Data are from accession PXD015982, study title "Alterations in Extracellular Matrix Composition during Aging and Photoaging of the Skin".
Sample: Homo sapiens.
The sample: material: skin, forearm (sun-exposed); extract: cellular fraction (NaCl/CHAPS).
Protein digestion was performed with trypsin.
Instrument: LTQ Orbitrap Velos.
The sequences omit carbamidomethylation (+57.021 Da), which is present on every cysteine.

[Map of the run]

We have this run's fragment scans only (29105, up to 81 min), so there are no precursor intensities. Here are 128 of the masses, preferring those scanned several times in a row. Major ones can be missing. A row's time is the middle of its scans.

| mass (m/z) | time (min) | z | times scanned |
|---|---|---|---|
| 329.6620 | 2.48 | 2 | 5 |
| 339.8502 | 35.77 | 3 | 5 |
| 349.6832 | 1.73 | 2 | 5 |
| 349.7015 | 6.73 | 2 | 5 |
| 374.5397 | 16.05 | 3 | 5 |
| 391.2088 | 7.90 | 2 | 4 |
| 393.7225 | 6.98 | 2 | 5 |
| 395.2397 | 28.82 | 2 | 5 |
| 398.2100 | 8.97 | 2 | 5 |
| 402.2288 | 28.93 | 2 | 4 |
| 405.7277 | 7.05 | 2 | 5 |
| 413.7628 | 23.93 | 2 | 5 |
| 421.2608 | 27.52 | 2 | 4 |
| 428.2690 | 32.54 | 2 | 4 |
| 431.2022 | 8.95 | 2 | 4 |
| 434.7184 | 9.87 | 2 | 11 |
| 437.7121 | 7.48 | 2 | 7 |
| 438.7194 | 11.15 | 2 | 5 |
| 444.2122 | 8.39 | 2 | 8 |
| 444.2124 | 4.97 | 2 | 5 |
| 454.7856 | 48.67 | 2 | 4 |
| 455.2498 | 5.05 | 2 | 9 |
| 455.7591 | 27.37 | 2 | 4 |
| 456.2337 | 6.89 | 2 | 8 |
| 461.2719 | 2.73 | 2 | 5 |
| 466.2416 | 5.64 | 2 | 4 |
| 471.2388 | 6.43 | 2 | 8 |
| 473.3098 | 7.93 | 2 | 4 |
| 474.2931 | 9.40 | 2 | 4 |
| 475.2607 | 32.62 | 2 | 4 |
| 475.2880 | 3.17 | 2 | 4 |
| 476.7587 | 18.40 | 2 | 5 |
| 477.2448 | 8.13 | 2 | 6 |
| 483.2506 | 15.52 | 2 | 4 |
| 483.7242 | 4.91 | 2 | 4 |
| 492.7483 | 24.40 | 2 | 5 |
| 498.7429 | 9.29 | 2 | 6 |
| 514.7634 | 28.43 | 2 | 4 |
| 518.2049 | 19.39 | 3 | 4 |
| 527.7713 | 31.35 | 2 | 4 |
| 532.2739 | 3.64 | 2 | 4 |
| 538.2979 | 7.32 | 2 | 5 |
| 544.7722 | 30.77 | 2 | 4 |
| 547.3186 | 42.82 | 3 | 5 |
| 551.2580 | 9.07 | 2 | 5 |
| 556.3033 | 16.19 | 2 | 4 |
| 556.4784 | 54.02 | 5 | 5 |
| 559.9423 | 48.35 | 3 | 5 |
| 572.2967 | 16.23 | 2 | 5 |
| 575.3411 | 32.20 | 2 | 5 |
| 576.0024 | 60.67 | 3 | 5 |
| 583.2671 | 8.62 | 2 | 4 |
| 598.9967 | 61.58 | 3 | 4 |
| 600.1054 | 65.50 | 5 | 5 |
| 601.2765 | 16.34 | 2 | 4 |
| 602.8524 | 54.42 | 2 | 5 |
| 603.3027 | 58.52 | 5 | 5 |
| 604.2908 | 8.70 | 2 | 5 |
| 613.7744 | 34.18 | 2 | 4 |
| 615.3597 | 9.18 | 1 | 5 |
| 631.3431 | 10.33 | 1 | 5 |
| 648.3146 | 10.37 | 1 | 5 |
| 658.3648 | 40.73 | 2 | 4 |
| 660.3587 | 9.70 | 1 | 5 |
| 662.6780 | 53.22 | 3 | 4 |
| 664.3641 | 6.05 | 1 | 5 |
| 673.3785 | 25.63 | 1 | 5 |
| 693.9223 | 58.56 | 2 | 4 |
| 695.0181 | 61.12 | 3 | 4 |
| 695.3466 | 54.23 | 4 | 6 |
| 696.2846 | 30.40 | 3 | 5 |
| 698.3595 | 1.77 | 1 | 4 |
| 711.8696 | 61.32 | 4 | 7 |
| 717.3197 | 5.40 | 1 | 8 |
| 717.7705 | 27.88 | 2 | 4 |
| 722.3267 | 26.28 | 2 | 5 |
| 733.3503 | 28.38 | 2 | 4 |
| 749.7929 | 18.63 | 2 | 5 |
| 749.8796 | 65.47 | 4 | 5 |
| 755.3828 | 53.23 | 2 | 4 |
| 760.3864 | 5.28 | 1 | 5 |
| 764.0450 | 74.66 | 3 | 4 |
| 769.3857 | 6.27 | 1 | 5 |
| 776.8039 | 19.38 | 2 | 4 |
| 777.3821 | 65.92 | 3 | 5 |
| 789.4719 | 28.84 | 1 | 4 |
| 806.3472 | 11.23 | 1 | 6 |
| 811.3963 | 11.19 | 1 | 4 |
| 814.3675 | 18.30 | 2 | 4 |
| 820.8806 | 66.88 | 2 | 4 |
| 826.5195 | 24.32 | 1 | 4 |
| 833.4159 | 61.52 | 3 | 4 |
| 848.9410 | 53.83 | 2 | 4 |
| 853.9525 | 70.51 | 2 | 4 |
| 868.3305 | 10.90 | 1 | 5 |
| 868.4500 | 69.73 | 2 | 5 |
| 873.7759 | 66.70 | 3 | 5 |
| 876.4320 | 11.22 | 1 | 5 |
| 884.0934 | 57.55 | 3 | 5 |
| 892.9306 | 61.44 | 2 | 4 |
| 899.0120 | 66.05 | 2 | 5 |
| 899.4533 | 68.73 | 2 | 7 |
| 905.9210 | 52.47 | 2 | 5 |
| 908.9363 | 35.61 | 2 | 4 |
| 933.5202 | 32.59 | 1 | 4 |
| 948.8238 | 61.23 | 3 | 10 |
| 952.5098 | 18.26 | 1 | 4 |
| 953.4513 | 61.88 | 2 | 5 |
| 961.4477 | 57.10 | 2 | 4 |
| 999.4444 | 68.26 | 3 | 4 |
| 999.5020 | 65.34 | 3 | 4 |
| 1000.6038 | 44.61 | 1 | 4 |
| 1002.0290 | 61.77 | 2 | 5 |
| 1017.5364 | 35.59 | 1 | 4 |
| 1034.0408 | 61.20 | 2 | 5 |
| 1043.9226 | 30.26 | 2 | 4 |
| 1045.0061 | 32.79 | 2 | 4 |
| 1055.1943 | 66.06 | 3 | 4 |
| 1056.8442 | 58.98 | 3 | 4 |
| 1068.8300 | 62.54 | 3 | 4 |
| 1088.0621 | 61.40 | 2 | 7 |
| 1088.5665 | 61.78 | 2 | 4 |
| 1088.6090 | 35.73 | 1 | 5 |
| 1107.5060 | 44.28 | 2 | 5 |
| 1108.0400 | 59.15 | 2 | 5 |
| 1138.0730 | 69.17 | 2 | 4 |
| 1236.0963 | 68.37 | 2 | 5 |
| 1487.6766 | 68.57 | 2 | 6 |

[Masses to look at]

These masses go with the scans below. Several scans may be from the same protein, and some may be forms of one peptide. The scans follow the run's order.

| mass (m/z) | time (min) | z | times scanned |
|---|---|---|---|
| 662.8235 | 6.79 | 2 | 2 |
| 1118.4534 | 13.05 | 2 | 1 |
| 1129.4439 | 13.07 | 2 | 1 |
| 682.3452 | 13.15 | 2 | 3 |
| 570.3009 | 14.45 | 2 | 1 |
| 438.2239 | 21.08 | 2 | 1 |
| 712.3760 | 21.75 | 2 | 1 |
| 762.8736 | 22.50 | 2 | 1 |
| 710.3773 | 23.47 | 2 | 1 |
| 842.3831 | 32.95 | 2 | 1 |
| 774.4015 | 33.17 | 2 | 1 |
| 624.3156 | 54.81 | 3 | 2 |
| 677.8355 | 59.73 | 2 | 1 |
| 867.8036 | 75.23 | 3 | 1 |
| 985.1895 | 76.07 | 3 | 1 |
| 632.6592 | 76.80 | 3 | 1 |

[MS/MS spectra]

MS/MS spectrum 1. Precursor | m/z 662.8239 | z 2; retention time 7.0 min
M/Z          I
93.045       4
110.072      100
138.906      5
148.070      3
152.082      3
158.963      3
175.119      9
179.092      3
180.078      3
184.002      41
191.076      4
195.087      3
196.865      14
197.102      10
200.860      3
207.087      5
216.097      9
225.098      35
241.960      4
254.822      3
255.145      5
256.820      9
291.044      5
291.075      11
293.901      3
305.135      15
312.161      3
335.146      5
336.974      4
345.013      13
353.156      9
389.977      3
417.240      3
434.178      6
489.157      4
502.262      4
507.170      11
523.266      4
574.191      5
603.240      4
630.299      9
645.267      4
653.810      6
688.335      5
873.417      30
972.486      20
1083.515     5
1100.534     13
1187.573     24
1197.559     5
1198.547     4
Possible peptides:
- HSQVGQGQSSGPR [high, 99%]
Source protein: Filaggrin (FLG, P20930)
Ions assigned: {"110.072": "imm(H)", "225.098": "b2", "873.417": "y9", "1187.573": "y12", "972.486": "y10", "1100.534": "y11", "197.102": "a2", "353.156": "b3", "216.097": "int. SQ", "175.119": "y1", "653.810": "precursor-18^2+", "688.335": "y7", "207.087": "b2-18", "1083.515": "y11-17", "335.146": "b3-18", "255.145": "y2-17"}

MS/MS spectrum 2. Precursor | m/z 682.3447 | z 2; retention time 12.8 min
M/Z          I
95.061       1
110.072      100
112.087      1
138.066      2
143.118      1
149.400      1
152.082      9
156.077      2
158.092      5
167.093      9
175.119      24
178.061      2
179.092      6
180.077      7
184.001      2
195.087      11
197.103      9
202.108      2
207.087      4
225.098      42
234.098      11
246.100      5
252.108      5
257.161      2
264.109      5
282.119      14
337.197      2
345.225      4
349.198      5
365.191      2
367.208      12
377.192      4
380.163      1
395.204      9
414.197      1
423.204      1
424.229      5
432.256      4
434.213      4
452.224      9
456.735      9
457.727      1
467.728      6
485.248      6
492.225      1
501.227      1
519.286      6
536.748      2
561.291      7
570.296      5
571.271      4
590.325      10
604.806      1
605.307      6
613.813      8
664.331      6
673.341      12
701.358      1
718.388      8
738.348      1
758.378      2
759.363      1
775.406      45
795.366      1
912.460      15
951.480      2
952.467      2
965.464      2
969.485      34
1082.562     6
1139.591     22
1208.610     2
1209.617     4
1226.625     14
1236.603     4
Possible peptides:
- HSGIGHGQASSAVR [high, 99%]
Source protein: Filaggrin (FLG, P20930)
Ions assigned: {"110.072": "imm(H)", "775.406": "y8", "225.098": "b2", "969.485": "y10", "175.119": "y1", "1139.591": "y12", "912.460": "y9", "282.119": "b3", "1226.625": "y13", "367.208": "a4", "673.341": "precursor-18^2+", "195.087": "int. GH", "590.325": "y6", "167.093": "int. GH-28", "395.204": "b4", "197.103": "a2", "452.224": "b5", "456.735": "y9^2+", "718.388": "y7", "613.813": "y13^2+", "561.291": "y12-18^2+", "1082.562": "y11", "605.307": "y13-17^2+", "485.248": "y10^2+", "519.286": "y5", "424.229": "a5", "252.108": "int. GHG", "264.109": "b3-18", "570.296": "y12^2+", "158.092": "y1-17", "434.213": "b5-18", "377.192": "b4-18", "571.271": "b6-18", "207.087": "b2-18", "345.225": "y3", "432.256": "y4", "257.161": "y2-17", "1208.610": "y13-18", "758.378": "y8-17", "365.191": "int. GIGH", "951.480": "y10-18", "536.748": "b12-18^2+", "952.467": "y10-17", "112.087": "imm(R-17)", "701.358": "y7-17", "604.806": "y13-18^2+", "423.204": "b9^2+", "501.227": "b11-18^2+", "414.197": "b9-18^2+"}

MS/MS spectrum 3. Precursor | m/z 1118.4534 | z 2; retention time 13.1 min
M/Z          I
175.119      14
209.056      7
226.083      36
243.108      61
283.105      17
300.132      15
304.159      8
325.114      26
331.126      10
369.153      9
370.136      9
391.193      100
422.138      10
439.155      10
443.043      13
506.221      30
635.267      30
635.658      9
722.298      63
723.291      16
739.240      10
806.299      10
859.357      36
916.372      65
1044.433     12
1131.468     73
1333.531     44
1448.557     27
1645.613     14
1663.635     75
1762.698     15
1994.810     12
Possible peptides:
- NQGSSVSQDSDSQGHSEDSER [high, 99%]
Source protein: Filaggrin (FLG, P20930)
Ions assigned: {"391.193": "y3", "1663.635": "y15", "1131.468": "y10", "916.372": "y8", "722.298": "y6", "243.108": "b2", "1333.531": "y12", "859.357": "y7", "226.083": "b2-17", "635.267": "y5", "506.221": "y4", "1448.557": "y13", "283.105": "b3-17", "300.132": "b3", "1762.698": "y16", "175.119": "y1", "1645.613": "y15-18", "1044.433": "y9", "331.126": "int. SQD", "369.153": "b4-18", "370.136": "b4-17", "304.159": "y2"}

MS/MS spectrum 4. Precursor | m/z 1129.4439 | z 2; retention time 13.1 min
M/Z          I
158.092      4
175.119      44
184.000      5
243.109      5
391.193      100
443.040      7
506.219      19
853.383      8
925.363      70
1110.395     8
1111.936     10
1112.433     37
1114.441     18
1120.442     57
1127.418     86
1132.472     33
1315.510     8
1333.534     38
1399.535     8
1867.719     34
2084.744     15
Possible peptides:
- NQGSSVSQDSDSQGHSEDSER plus a sodium ion in place of a proton (+21.982 Da), site not determined [low, 40%]
- none of these [low, 60%]
Source protein: Filaggrin (FLG, P20930), if the peptide is right
Ions assigned: {"391.193": "y3", "1127.418": "b11", "925.363": "b9", "1120.442": "precursor-18^2+", "175.119": "y1", "1333.534": "y12", "506.219": "y4", "1114.441": "y10-17", "1315.510": "y12-18", "1110.395": "b11-17", "1399.535": "b14", "243.109": "b2", "158.092": "y1-17"}

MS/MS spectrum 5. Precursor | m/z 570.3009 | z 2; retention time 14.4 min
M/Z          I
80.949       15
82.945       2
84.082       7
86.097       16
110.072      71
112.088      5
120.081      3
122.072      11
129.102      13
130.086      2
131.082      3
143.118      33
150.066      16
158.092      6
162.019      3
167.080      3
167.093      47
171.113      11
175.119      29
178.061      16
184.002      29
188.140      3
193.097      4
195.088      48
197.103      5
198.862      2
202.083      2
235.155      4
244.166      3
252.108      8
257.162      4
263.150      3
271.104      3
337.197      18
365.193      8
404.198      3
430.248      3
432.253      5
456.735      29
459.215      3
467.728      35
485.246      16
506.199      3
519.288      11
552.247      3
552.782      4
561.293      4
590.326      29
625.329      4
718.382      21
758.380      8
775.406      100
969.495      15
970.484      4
Against scan 2, the neutral mass is about 224.09 Da lighter. Recurring here: scan 2's y1, y4, y5, y6, y7, y8, y9^2+ and y10^2+. Shifted by that mass: scan 2's b4 to 171.113 (b2 here).
Possible peptides:
- GIGHGQASSAVR [high, 99%]
Source protein: Filaggrin (FLG, P20930)
Ions assigned: {"775.406": "y8", "110.072": "imm(H)", "195.088": "int. GH", "167.093": "int. GH-28", "143.118": "a2", "590.326": "y6", "456.735": "y9^2+", "175.119": "y1", "718.382": "y7", "337.197": "a4", "86.097": "imm(L/I)", "485.246": "y10^2+", "519.288": "y5", "171.113": "b2", "365.193": "b4", "758.380": "y8-17", "252.108": "int. GHG", "158.092": "y1-17", "112.088": "imm(R-17)", "432.253": "y4", "257.162": "y2-17", "561.293": "precursor-18^2+"}

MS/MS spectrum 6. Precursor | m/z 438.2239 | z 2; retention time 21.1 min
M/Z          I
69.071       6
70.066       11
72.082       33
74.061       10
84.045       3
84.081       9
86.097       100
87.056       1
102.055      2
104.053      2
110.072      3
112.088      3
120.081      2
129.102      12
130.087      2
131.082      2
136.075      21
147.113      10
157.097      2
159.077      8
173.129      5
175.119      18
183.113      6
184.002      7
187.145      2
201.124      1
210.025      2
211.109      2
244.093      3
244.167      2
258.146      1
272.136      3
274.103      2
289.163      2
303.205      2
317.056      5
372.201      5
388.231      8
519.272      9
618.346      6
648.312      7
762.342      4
Possible peptides:
- INEMVNR [high, 99%]
Source protein: N-acetyl-D-glucosamine kinase (NAGK, Q9UJ70)
Ions assigned: {"86.097": "imm(L/I)", "72.082": "imm(V)", "175.119": "y1", "519.272": "y4", "388.231": "y3", "648.312": "y5", "112.088": "imm(R-17)", "272.136": "y2-17", "244.093": "int. NE", "84.045": "imm(E-18)", "102.055": "imm(E)", "289.163": "y2", "211.109": "b2-17", "104.053": "imm(M)", "87.056": "imm(N)"}

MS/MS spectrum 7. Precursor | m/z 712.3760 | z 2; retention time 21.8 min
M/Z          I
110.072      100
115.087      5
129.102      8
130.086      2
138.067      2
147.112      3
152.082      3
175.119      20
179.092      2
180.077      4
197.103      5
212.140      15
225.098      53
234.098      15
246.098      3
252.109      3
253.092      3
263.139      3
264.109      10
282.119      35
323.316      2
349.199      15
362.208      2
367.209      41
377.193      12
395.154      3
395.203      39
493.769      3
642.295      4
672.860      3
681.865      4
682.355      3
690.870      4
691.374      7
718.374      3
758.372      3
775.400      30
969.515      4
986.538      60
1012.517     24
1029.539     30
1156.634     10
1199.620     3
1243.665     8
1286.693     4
Possible peptides:
- HSGIPRGQ[Deamidated]ASSAVR [low, 60%]
- none of these [low, 40%]
Source protein: Filaggrin (FLG, P20930), if the peptide is right
Ions assigned: {"110.072": "imm(H)", "225.098": "b2", "367.209": "a4", "395.203": "b4", "282.119": "b3", "1029.539": "y10", "1012.517": "y10-17", "175.119": "y1", "377.193": "b4-18", "264.109": "b3-18", "197.103": "a2", "758.372": "y8-18"}

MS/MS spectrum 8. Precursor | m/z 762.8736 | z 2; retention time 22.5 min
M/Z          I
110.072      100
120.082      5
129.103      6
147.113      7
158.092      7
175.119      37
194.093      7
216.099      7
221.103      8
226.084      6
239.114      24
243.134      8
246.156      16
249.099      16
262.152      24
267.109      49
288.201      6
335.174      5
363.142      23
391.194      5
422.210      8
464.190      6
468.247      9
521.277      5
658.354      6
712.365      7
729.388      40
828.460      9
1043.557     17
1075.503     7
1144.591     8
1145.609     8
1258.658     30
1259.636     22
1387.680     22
Possible peptides:
- HENTSQVPLQESR [high, 99%]
Source protein: Filaggrin (FLG, P20930)
Ions assigned: {"110.072": "imm(H)", "267.109": "b2", "729.388": "y6", "175.119": "y1", "1258.658": "y11", "262.152": "y2", "239.114": "a2", "363.142": "b3-18", "1387.680": "y12", "1043.557": "y9", "249.099": "b2-18", "828.460": "y7", "468.247": "int. PLQE", "1144.591": "y10", "216.099": "int. NT", "158.092": "y1-17", "712.365": "y6-17", "464.190": "b4-18", "391.194": "y3"}

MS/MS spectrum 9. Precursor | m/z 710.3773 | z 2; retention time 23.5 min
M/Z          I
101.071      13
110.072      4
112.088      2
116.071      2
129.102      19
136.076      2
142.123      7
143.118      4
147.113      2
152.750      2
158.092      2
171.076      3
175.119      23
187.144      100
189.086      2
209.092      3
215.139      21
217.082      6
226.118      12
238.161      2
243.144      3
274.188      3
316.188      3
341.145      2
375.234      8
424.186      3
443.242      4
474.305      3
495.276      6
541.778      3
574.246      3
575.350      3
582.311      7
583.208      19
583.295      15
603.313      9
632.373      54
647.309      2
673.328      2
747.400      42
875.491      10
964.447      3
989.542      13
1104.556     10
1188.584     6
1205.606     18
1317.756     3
Possible peptides:
- TITDNKDGTVTVR [high, 99%]
Source protein: Filamin-A (FLNA, P21333)
Ions assigned: {"187.144": "a2", "632.373": "y6", "747.400": "y7", "175.119": "y1", "215.139": "b2", "1205.606": "y11", "989.542": "y9", "875.491": "y8", "1104.556": "y10", "603.313": "y11^2+", "375.234": "y3", "217.082": "int. TD", "1188.584": "y11-17", "495.276": "y9^2+", "243.144": "int. NK", "474.305": "y4", "575.350": "y5", "316.188": "b3", "274.188": "y2", "112.088": "imm(R-17)", "189.086": "int. TD-28", "158.092": "y1-17"}

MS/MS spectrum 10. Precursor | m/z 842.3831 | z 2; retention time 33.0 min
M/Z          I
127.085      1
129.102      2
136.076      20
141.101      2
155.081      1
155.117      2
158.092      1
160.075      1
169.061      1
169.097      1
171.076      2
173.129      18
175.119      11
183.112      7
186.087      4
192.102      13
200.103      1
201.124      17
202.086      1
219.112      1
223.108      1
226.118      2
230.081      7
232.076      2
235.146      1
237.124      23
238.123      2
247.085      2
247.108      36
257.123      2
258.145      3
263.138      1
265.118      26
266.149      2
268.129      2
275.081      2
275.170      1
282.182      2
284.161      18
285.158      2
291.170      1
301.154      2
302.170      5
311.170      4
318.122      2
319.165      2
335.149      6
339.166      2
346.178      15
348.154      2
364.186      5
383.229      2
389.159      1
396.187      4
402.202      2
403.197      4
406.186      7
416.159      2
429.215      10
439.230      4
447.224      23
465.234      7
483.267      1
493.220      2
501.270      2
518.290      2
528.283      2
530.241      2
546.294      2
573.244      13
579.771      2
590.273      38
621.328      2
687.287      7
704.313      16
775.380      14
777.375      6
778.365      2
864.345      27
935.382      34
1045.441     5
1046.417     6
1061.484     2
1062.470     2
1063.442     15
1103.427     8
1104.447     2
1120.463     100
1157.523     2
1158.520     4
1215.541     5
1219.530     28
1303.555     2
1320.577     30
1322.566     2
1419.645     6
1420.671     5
Possible peptides:
- YTVTVGQACNPSACR [high, 99%]
Source protein: Filamin-A (FLNA, P21333)
Ions assigned: {"1120.463": "y10", "590.273": "y5", "247.108": "b2-18", "935.382": "y8", "1320.577": "y12", "1219.530": "y11", "864.345": "y7", "265.118": "b2", "447.224": "b4-18", "237.124": "a2", "136.076": "imm(Y)", "284.161": "int. TVT-18", "173.129": "int. TV-28", "201.124": "int. TV", "704.313": "y6", "1063.442": "y9", "346.178": "b3-18", "573.244": "y5-17", "175.119": "y1", "1103.427": "y10-17", "465.234": "b4", "687.287": "y6-17", "183.112": "int. TV-18", "406.186": "y3", "1419.645": "y13", "1046.417": "y9-17", "335.149": "y2", "302.170": "int. TVT", "364.186": "b3", "186.087": "int. GQ", "258.145": "int. TVG", "232.076": "int. AC", "285.158": "int. VGQ", "1303.555": "y12-17", "247.085": "int. CN-28", "416.159": "int. PSAC", "546.294": "b5-18", "275.081": "int. CN", "318.122": "y2-17", "493.220": "y4", "257.123": "int. GQA", "621.328": "b6", "389.159": "y3-17", "158.092": "y1-17", "200.103": "int. QA"}

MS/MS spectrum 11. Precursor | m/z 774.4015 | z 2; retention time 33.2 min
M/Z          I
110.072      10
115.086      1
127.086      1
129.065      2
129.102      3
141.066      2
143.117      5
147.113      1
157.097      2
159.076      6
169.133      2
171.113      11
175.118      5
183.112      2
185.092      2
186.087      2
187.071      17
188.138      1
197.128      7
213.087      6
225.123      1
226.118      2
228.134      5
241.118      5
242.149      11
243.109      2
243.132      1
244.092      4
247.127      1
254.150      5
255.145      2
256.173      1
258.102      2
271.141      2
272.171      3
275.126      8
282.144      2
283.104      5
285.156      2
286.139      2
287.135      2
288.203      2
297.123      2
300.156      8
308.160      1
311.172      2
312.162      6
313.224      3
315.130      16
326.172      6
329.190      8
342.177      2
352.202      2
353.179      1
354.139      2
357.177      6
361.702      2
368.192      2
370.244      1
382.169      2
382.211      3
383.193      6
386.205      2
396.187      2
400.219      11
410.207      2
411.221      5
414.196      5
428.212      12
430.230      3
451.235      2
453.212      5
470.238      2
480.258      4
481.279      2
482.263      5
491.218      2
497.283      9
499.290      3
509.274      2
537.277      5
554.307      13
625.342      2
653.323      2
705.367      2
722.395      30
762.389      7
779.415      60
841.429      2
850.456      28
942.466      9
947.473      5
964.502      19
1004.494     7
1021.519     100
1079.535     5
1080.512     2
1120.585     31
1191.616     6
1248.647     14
Possible peptides:
- GEIGAVGNAGPAGPAGPR [high, 99%]
Source protein: Collagen alpha-2(I) chain (COL1A2, P08123)
Ions assigned: {"1021.519": "y12", "779.415": "y9", "1120.585": "y13", "722.395": "y8", "850.456": "y10", "964.502": "y11", "187.071": "b2", "1248.647": "y15", "554.307": "y6", "428.212": "b5", "400.219": "a5", "171.113": "int. IG", "242.149": "int. IGA", "497.283": "y5", "329.190": "y3", "300.156": "b3", "762.389": "y9-17", "1004.494": "y12-17", "159.076": "a2", "357.177": "b4", "1191.616": "y14", "537.277": "y6-17", "228.134": "int. GAV", "175.118": "y1", "947.473": "y11-17", "143.117": "int. IG-28", "480.258": "y5-17", "129.102": "int. VG-28", "272.171": "y2", "243.109": "int. GNA", "186.087": "int. NA", "226.118": "int. AGP", "705.367": "y8-17", "282.144": "b3-18", "410.207": "b5-18", "255.145": "y2-17", "285.156": "int. GAVG", "129.065": "int. GA", "342.177": "int. AVGN", "509.274": "b6-18", "625.342": "y7", "271.141": "int. VGN", "157.097": "int. VG", "225.123": "int. EI-18", "243.132": "int. EI"}

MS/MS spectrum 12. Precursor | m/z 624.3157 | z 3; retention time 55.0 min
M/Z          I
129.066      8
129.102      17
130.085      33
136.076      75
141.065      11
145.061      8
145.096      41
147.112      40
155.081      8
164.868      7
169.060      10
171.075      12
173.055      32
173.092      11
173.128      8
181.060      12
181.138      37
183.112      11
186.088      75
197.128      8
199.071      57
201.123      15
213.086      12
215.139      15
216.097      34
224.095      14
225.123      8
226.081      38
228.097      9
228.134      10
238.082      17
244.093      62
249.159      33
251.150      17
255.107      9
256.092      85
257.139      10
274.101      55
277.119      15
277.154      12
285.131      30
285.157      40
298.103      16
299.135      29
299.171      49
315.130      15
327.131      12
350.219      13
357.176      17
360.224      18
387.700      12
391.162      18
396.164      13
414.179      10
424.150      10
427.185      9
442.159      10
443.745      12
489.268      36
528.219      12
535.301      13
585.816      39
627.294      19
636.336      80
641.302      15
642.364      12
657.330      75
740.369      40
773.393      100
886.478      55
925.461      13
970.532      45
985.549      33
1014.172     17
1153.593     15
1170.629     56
Possible peptides:
- GDTANEIGQVLHFENVK [high, 99%]
Source protein: Serpin B5 (SERPINB5, P36952)
Ions assigned: {"773.393": "y6", "256.092": "b3-18", "636.336": "y5", "1170.629": "y10", "886.478": "y7", "274.101": "b3", "299.171": "int. IGQ", "147.112": "y1", "285.157": "int. GQV", "585.816": "y10^2+", "489.268": "y4", "130.085": "y1-17", "985.549": "y8", "173.055": "b2", "360.224": "y3", "391.162": "int. FEN", "357.176": "int. NEI", "129.102": "y1-18", "1153.593": "y10-17", "315.130": "int. ANE", "396.164": "int. HFE-18", "350.219": "int. VLH", "528.219": "int. HFEN", "443.745": "y7^2+", "327.131": "b4-18", "642.364": "y11^2+", "414.179": "int. HFE", "442.159": "b5-17", "145.061": "a2"}

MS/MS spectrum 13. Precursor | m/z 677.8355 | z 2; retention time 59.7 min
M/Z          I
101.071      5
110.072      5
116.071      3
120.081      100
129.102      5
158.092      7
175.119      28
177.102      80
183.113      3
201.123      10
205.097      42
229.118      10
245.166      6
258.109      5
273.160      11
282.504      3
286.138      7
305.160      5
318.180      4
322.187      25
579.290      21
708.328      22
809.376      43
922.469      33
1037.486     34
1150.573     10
Possible peptides:
- GFLDLTEQEFR [high, 99%]
Source protein: Eukaryotic translation initiation factor 3 subunit L (EIF3L, Q9Y262)
Ions assigned: {"120.081": "imm(F)", "177.102": "a2", "809.376": "y6", "205.097": "b2", "1037.486": "y8", "922.469": "y7", "175.119": "y1", "322.187": "y2", "708.328": "y5", "579.290": "y4", "201.123": "int. LD-28", "229.118": "int. LD", "1150.573": "y9", "158.092": "y1-17", "258.109": "int. EQ", "101.071": "imm(Q)", "305.160": "y2-17", "318.180": "b3"}

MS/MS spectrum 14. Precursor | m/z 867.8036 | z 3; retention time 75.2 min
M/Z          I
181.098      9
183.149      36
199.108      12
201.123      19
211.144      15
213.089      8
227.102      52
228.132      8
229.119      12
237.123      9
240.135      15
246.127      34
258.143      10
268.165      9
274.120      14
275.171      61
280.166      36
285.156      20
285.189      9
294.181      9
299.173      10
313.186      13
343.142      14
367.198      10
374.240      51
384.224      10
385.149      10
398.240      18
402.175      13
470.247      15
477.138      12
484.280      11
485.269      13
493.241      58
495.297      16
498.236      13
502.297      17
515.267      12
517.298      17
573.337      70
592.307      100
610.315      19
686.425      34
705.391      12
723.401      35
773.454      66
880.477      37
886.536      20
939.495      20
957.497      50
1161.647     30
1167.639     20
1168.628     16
Possible peptides:
- EPLGNVLFSPICLSTSLSLAQVGAK [high, 99%]
Source protein: Serpin B5 (SERPINB5, P36952)
Ions assigned: {"592.307": "b6-18", "573.337": "y6", "773.454": "y8", "275.171": "y3", "493.241": "b5-18", "227.102": "b2", "374.240": "y4", "957.497": "b9", "183.149": "int. PL-28", "723.401": "b7", "246.127": "int. IC-28", "686.425": "y7", "1161.647": "y12", "886.536": "y9", "939.495": "b9-18", "285.156": "int. LGN", "1167.639": "b11", "201.123": "y2-17", "610.315": "b6", "502.297": "y5", "211.144": "int. PL", "274.120": "int. IC", "313.186": "int. LAQ", "485.269": "y5-17", "705.391": "b7-18", "199.108": "a2", "384.224": "int. LGNV", "258.143": "y3-17", "299.173": "int. AQV", "268.165": "int. PLG", "228.132": "int. QV"}

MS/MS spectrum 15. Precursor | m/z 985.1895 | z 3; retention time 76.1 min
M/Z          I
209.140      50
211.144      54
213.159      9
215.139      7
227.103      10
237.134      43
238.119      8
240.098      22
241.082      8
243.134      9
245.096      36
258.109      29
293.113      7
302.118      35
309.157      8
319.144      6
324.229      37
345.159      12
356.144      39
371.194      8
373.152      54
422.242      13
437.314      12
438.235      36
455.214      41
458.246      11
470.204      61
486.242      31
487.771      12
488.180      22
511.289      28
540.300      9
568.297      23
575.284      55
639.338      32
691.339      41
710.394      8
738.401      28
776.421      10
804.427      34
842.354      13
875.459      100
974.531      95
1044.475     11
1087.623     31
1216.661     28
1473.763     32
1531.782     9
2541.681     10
Possible peptides:
- EITLEAFAVIVTQM[Oxidation]LALSLGISYDDPK [low, 60%]
- none of these [low, 40%]
Source protein: Disintegrin and metalloproteinase domain-containing protein 32 (ADAM32, Q8TC27), if the peptide is right
Ions assigned: {"875.459": "b8", "974.531": "b9", "804.427": "b7", "639.338": "b6-18", "1087.623": "b10", "568.297": "b5-18", "243.134": "b2", "215.139": "a2", "319.144": "y5^2+"}

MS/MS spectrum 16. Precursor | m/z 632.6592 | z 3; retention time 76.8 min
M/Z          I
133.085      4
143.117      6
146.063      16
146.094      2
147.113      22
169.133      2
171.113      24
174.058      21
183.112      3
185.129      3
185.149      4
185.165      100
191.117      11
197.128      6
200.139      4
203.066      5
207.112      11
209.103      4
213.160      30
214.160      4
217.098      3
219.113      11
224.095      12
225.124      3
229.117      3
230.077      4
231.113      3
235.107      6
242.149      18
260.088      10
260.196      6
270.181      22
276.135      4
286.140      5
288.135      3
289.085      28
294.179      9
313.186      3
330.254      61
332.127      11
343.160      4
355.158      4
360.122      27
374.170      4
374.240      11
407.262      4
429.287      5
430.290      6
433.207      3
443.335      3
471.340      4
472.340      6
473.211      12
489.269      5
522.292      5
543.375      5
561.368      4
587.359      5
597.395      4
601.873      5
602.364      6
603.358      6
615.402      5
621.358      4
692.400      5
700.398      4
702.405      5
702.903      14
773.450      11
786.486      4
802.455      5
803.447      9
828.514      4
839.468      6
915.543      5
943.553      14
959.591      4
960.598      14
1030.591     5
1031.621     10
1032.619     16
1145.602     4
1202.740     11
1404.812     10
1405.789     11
Possible peptides:
- [Acetyl]-MDALQLANSAFAVDLFK [high, 99%]
Source protein: Serpin B5 (SERPINB5, P36952)
Ions assigned: {"289.085": "b2", "360.122": "b3", "147.113": "y1", "174.058": "b1", "146.063": "a1", "473.211": "b4", "332.127": "a3", "294.179": "y2", "603.358": "y5-18", "839.468": "y7", "286.140": "int. AVD", "692.400": "y6", "522.292": "y4", "621.358": "y5", "407.262": "y3", "433.207": "int. FAVD", "313.186": "int. ALQ"}

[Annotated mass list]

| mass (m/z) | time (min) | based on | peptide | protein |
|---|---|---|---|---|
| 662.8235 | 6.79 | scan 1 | HSQVGQGQSSGPR | FLG |
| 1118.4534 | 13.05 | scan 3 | NQGSSVSQDSDSQGHSEDSER | FLG |
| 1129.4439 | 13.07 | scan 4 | NQGSSVSQDSDSQGHSEDSER, carrying a sodium ion in place of a proton (+21.982 Da) at an undetermined site (only a guess) | FLG, if the peptide is right |
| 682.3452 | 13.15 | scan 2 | HSGIGHGQASSAVR | FLG |
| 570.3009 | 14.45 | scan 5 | GIGHGQASSAVR | FLG |
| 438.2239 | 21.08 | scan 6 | INEMVNR | NAGK |
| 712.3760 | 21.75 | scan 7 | HSGIPRGQ[Deamidated]ASSAVR (uncertain) | FLG, if the peptide is right |
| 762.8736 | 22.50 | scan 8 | HENTSQVPLQESR | FLG |
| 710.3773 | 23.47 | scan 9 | TITDNKDGTVTVR | FLNA |
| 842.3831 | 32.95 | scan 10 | YTVTVGQACNPSACR | FLNA |
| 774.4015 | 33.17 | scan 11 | GEIGAVGNAGPAGPAGPR | COL1A2 |
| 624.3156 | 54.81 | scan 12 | GDTANEIGQVLHFENVK | SERPINB5 |
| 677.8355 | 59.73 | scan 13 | GFLDLTEQEFR | EIF3L |
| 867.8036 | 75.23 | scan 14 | EPLGNVLFSPICLSTSLSLAQVGAK | SERPINB5 |
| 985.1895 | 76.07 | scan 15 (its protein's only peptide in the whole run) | EITLEAFAVIVTQM[Oxidation]LALSLGISYDDPK (uncertain) | ADAM32, if the peptide is right (rests on one peptide) |
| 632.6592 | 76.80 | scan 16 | [Acetyl]-MDALQLANSAFAVDLFK | SERPINB5 |

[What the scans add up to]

- Scans 1, 2, 3, 5 and 8: 5 peptides of Filaggrin (FLG, P20930). These scans cover residues 276-288, 600-612, 616-636 and 2019-2032 of its 4061 residues. Scans 4 and 7 may belong here too.
- Scans 9 and 10: 2 peptides of Filamin-A (FLNA, P21333). These scans cover residues 470-484 and 1819-1831 of its 2647 residues.
- Scans 12, 14 and 16: 3 peptides of Serpin B5 (SERPINB5, P36952). These scans cover residues 1-17 and 23-64 of its 375 residues.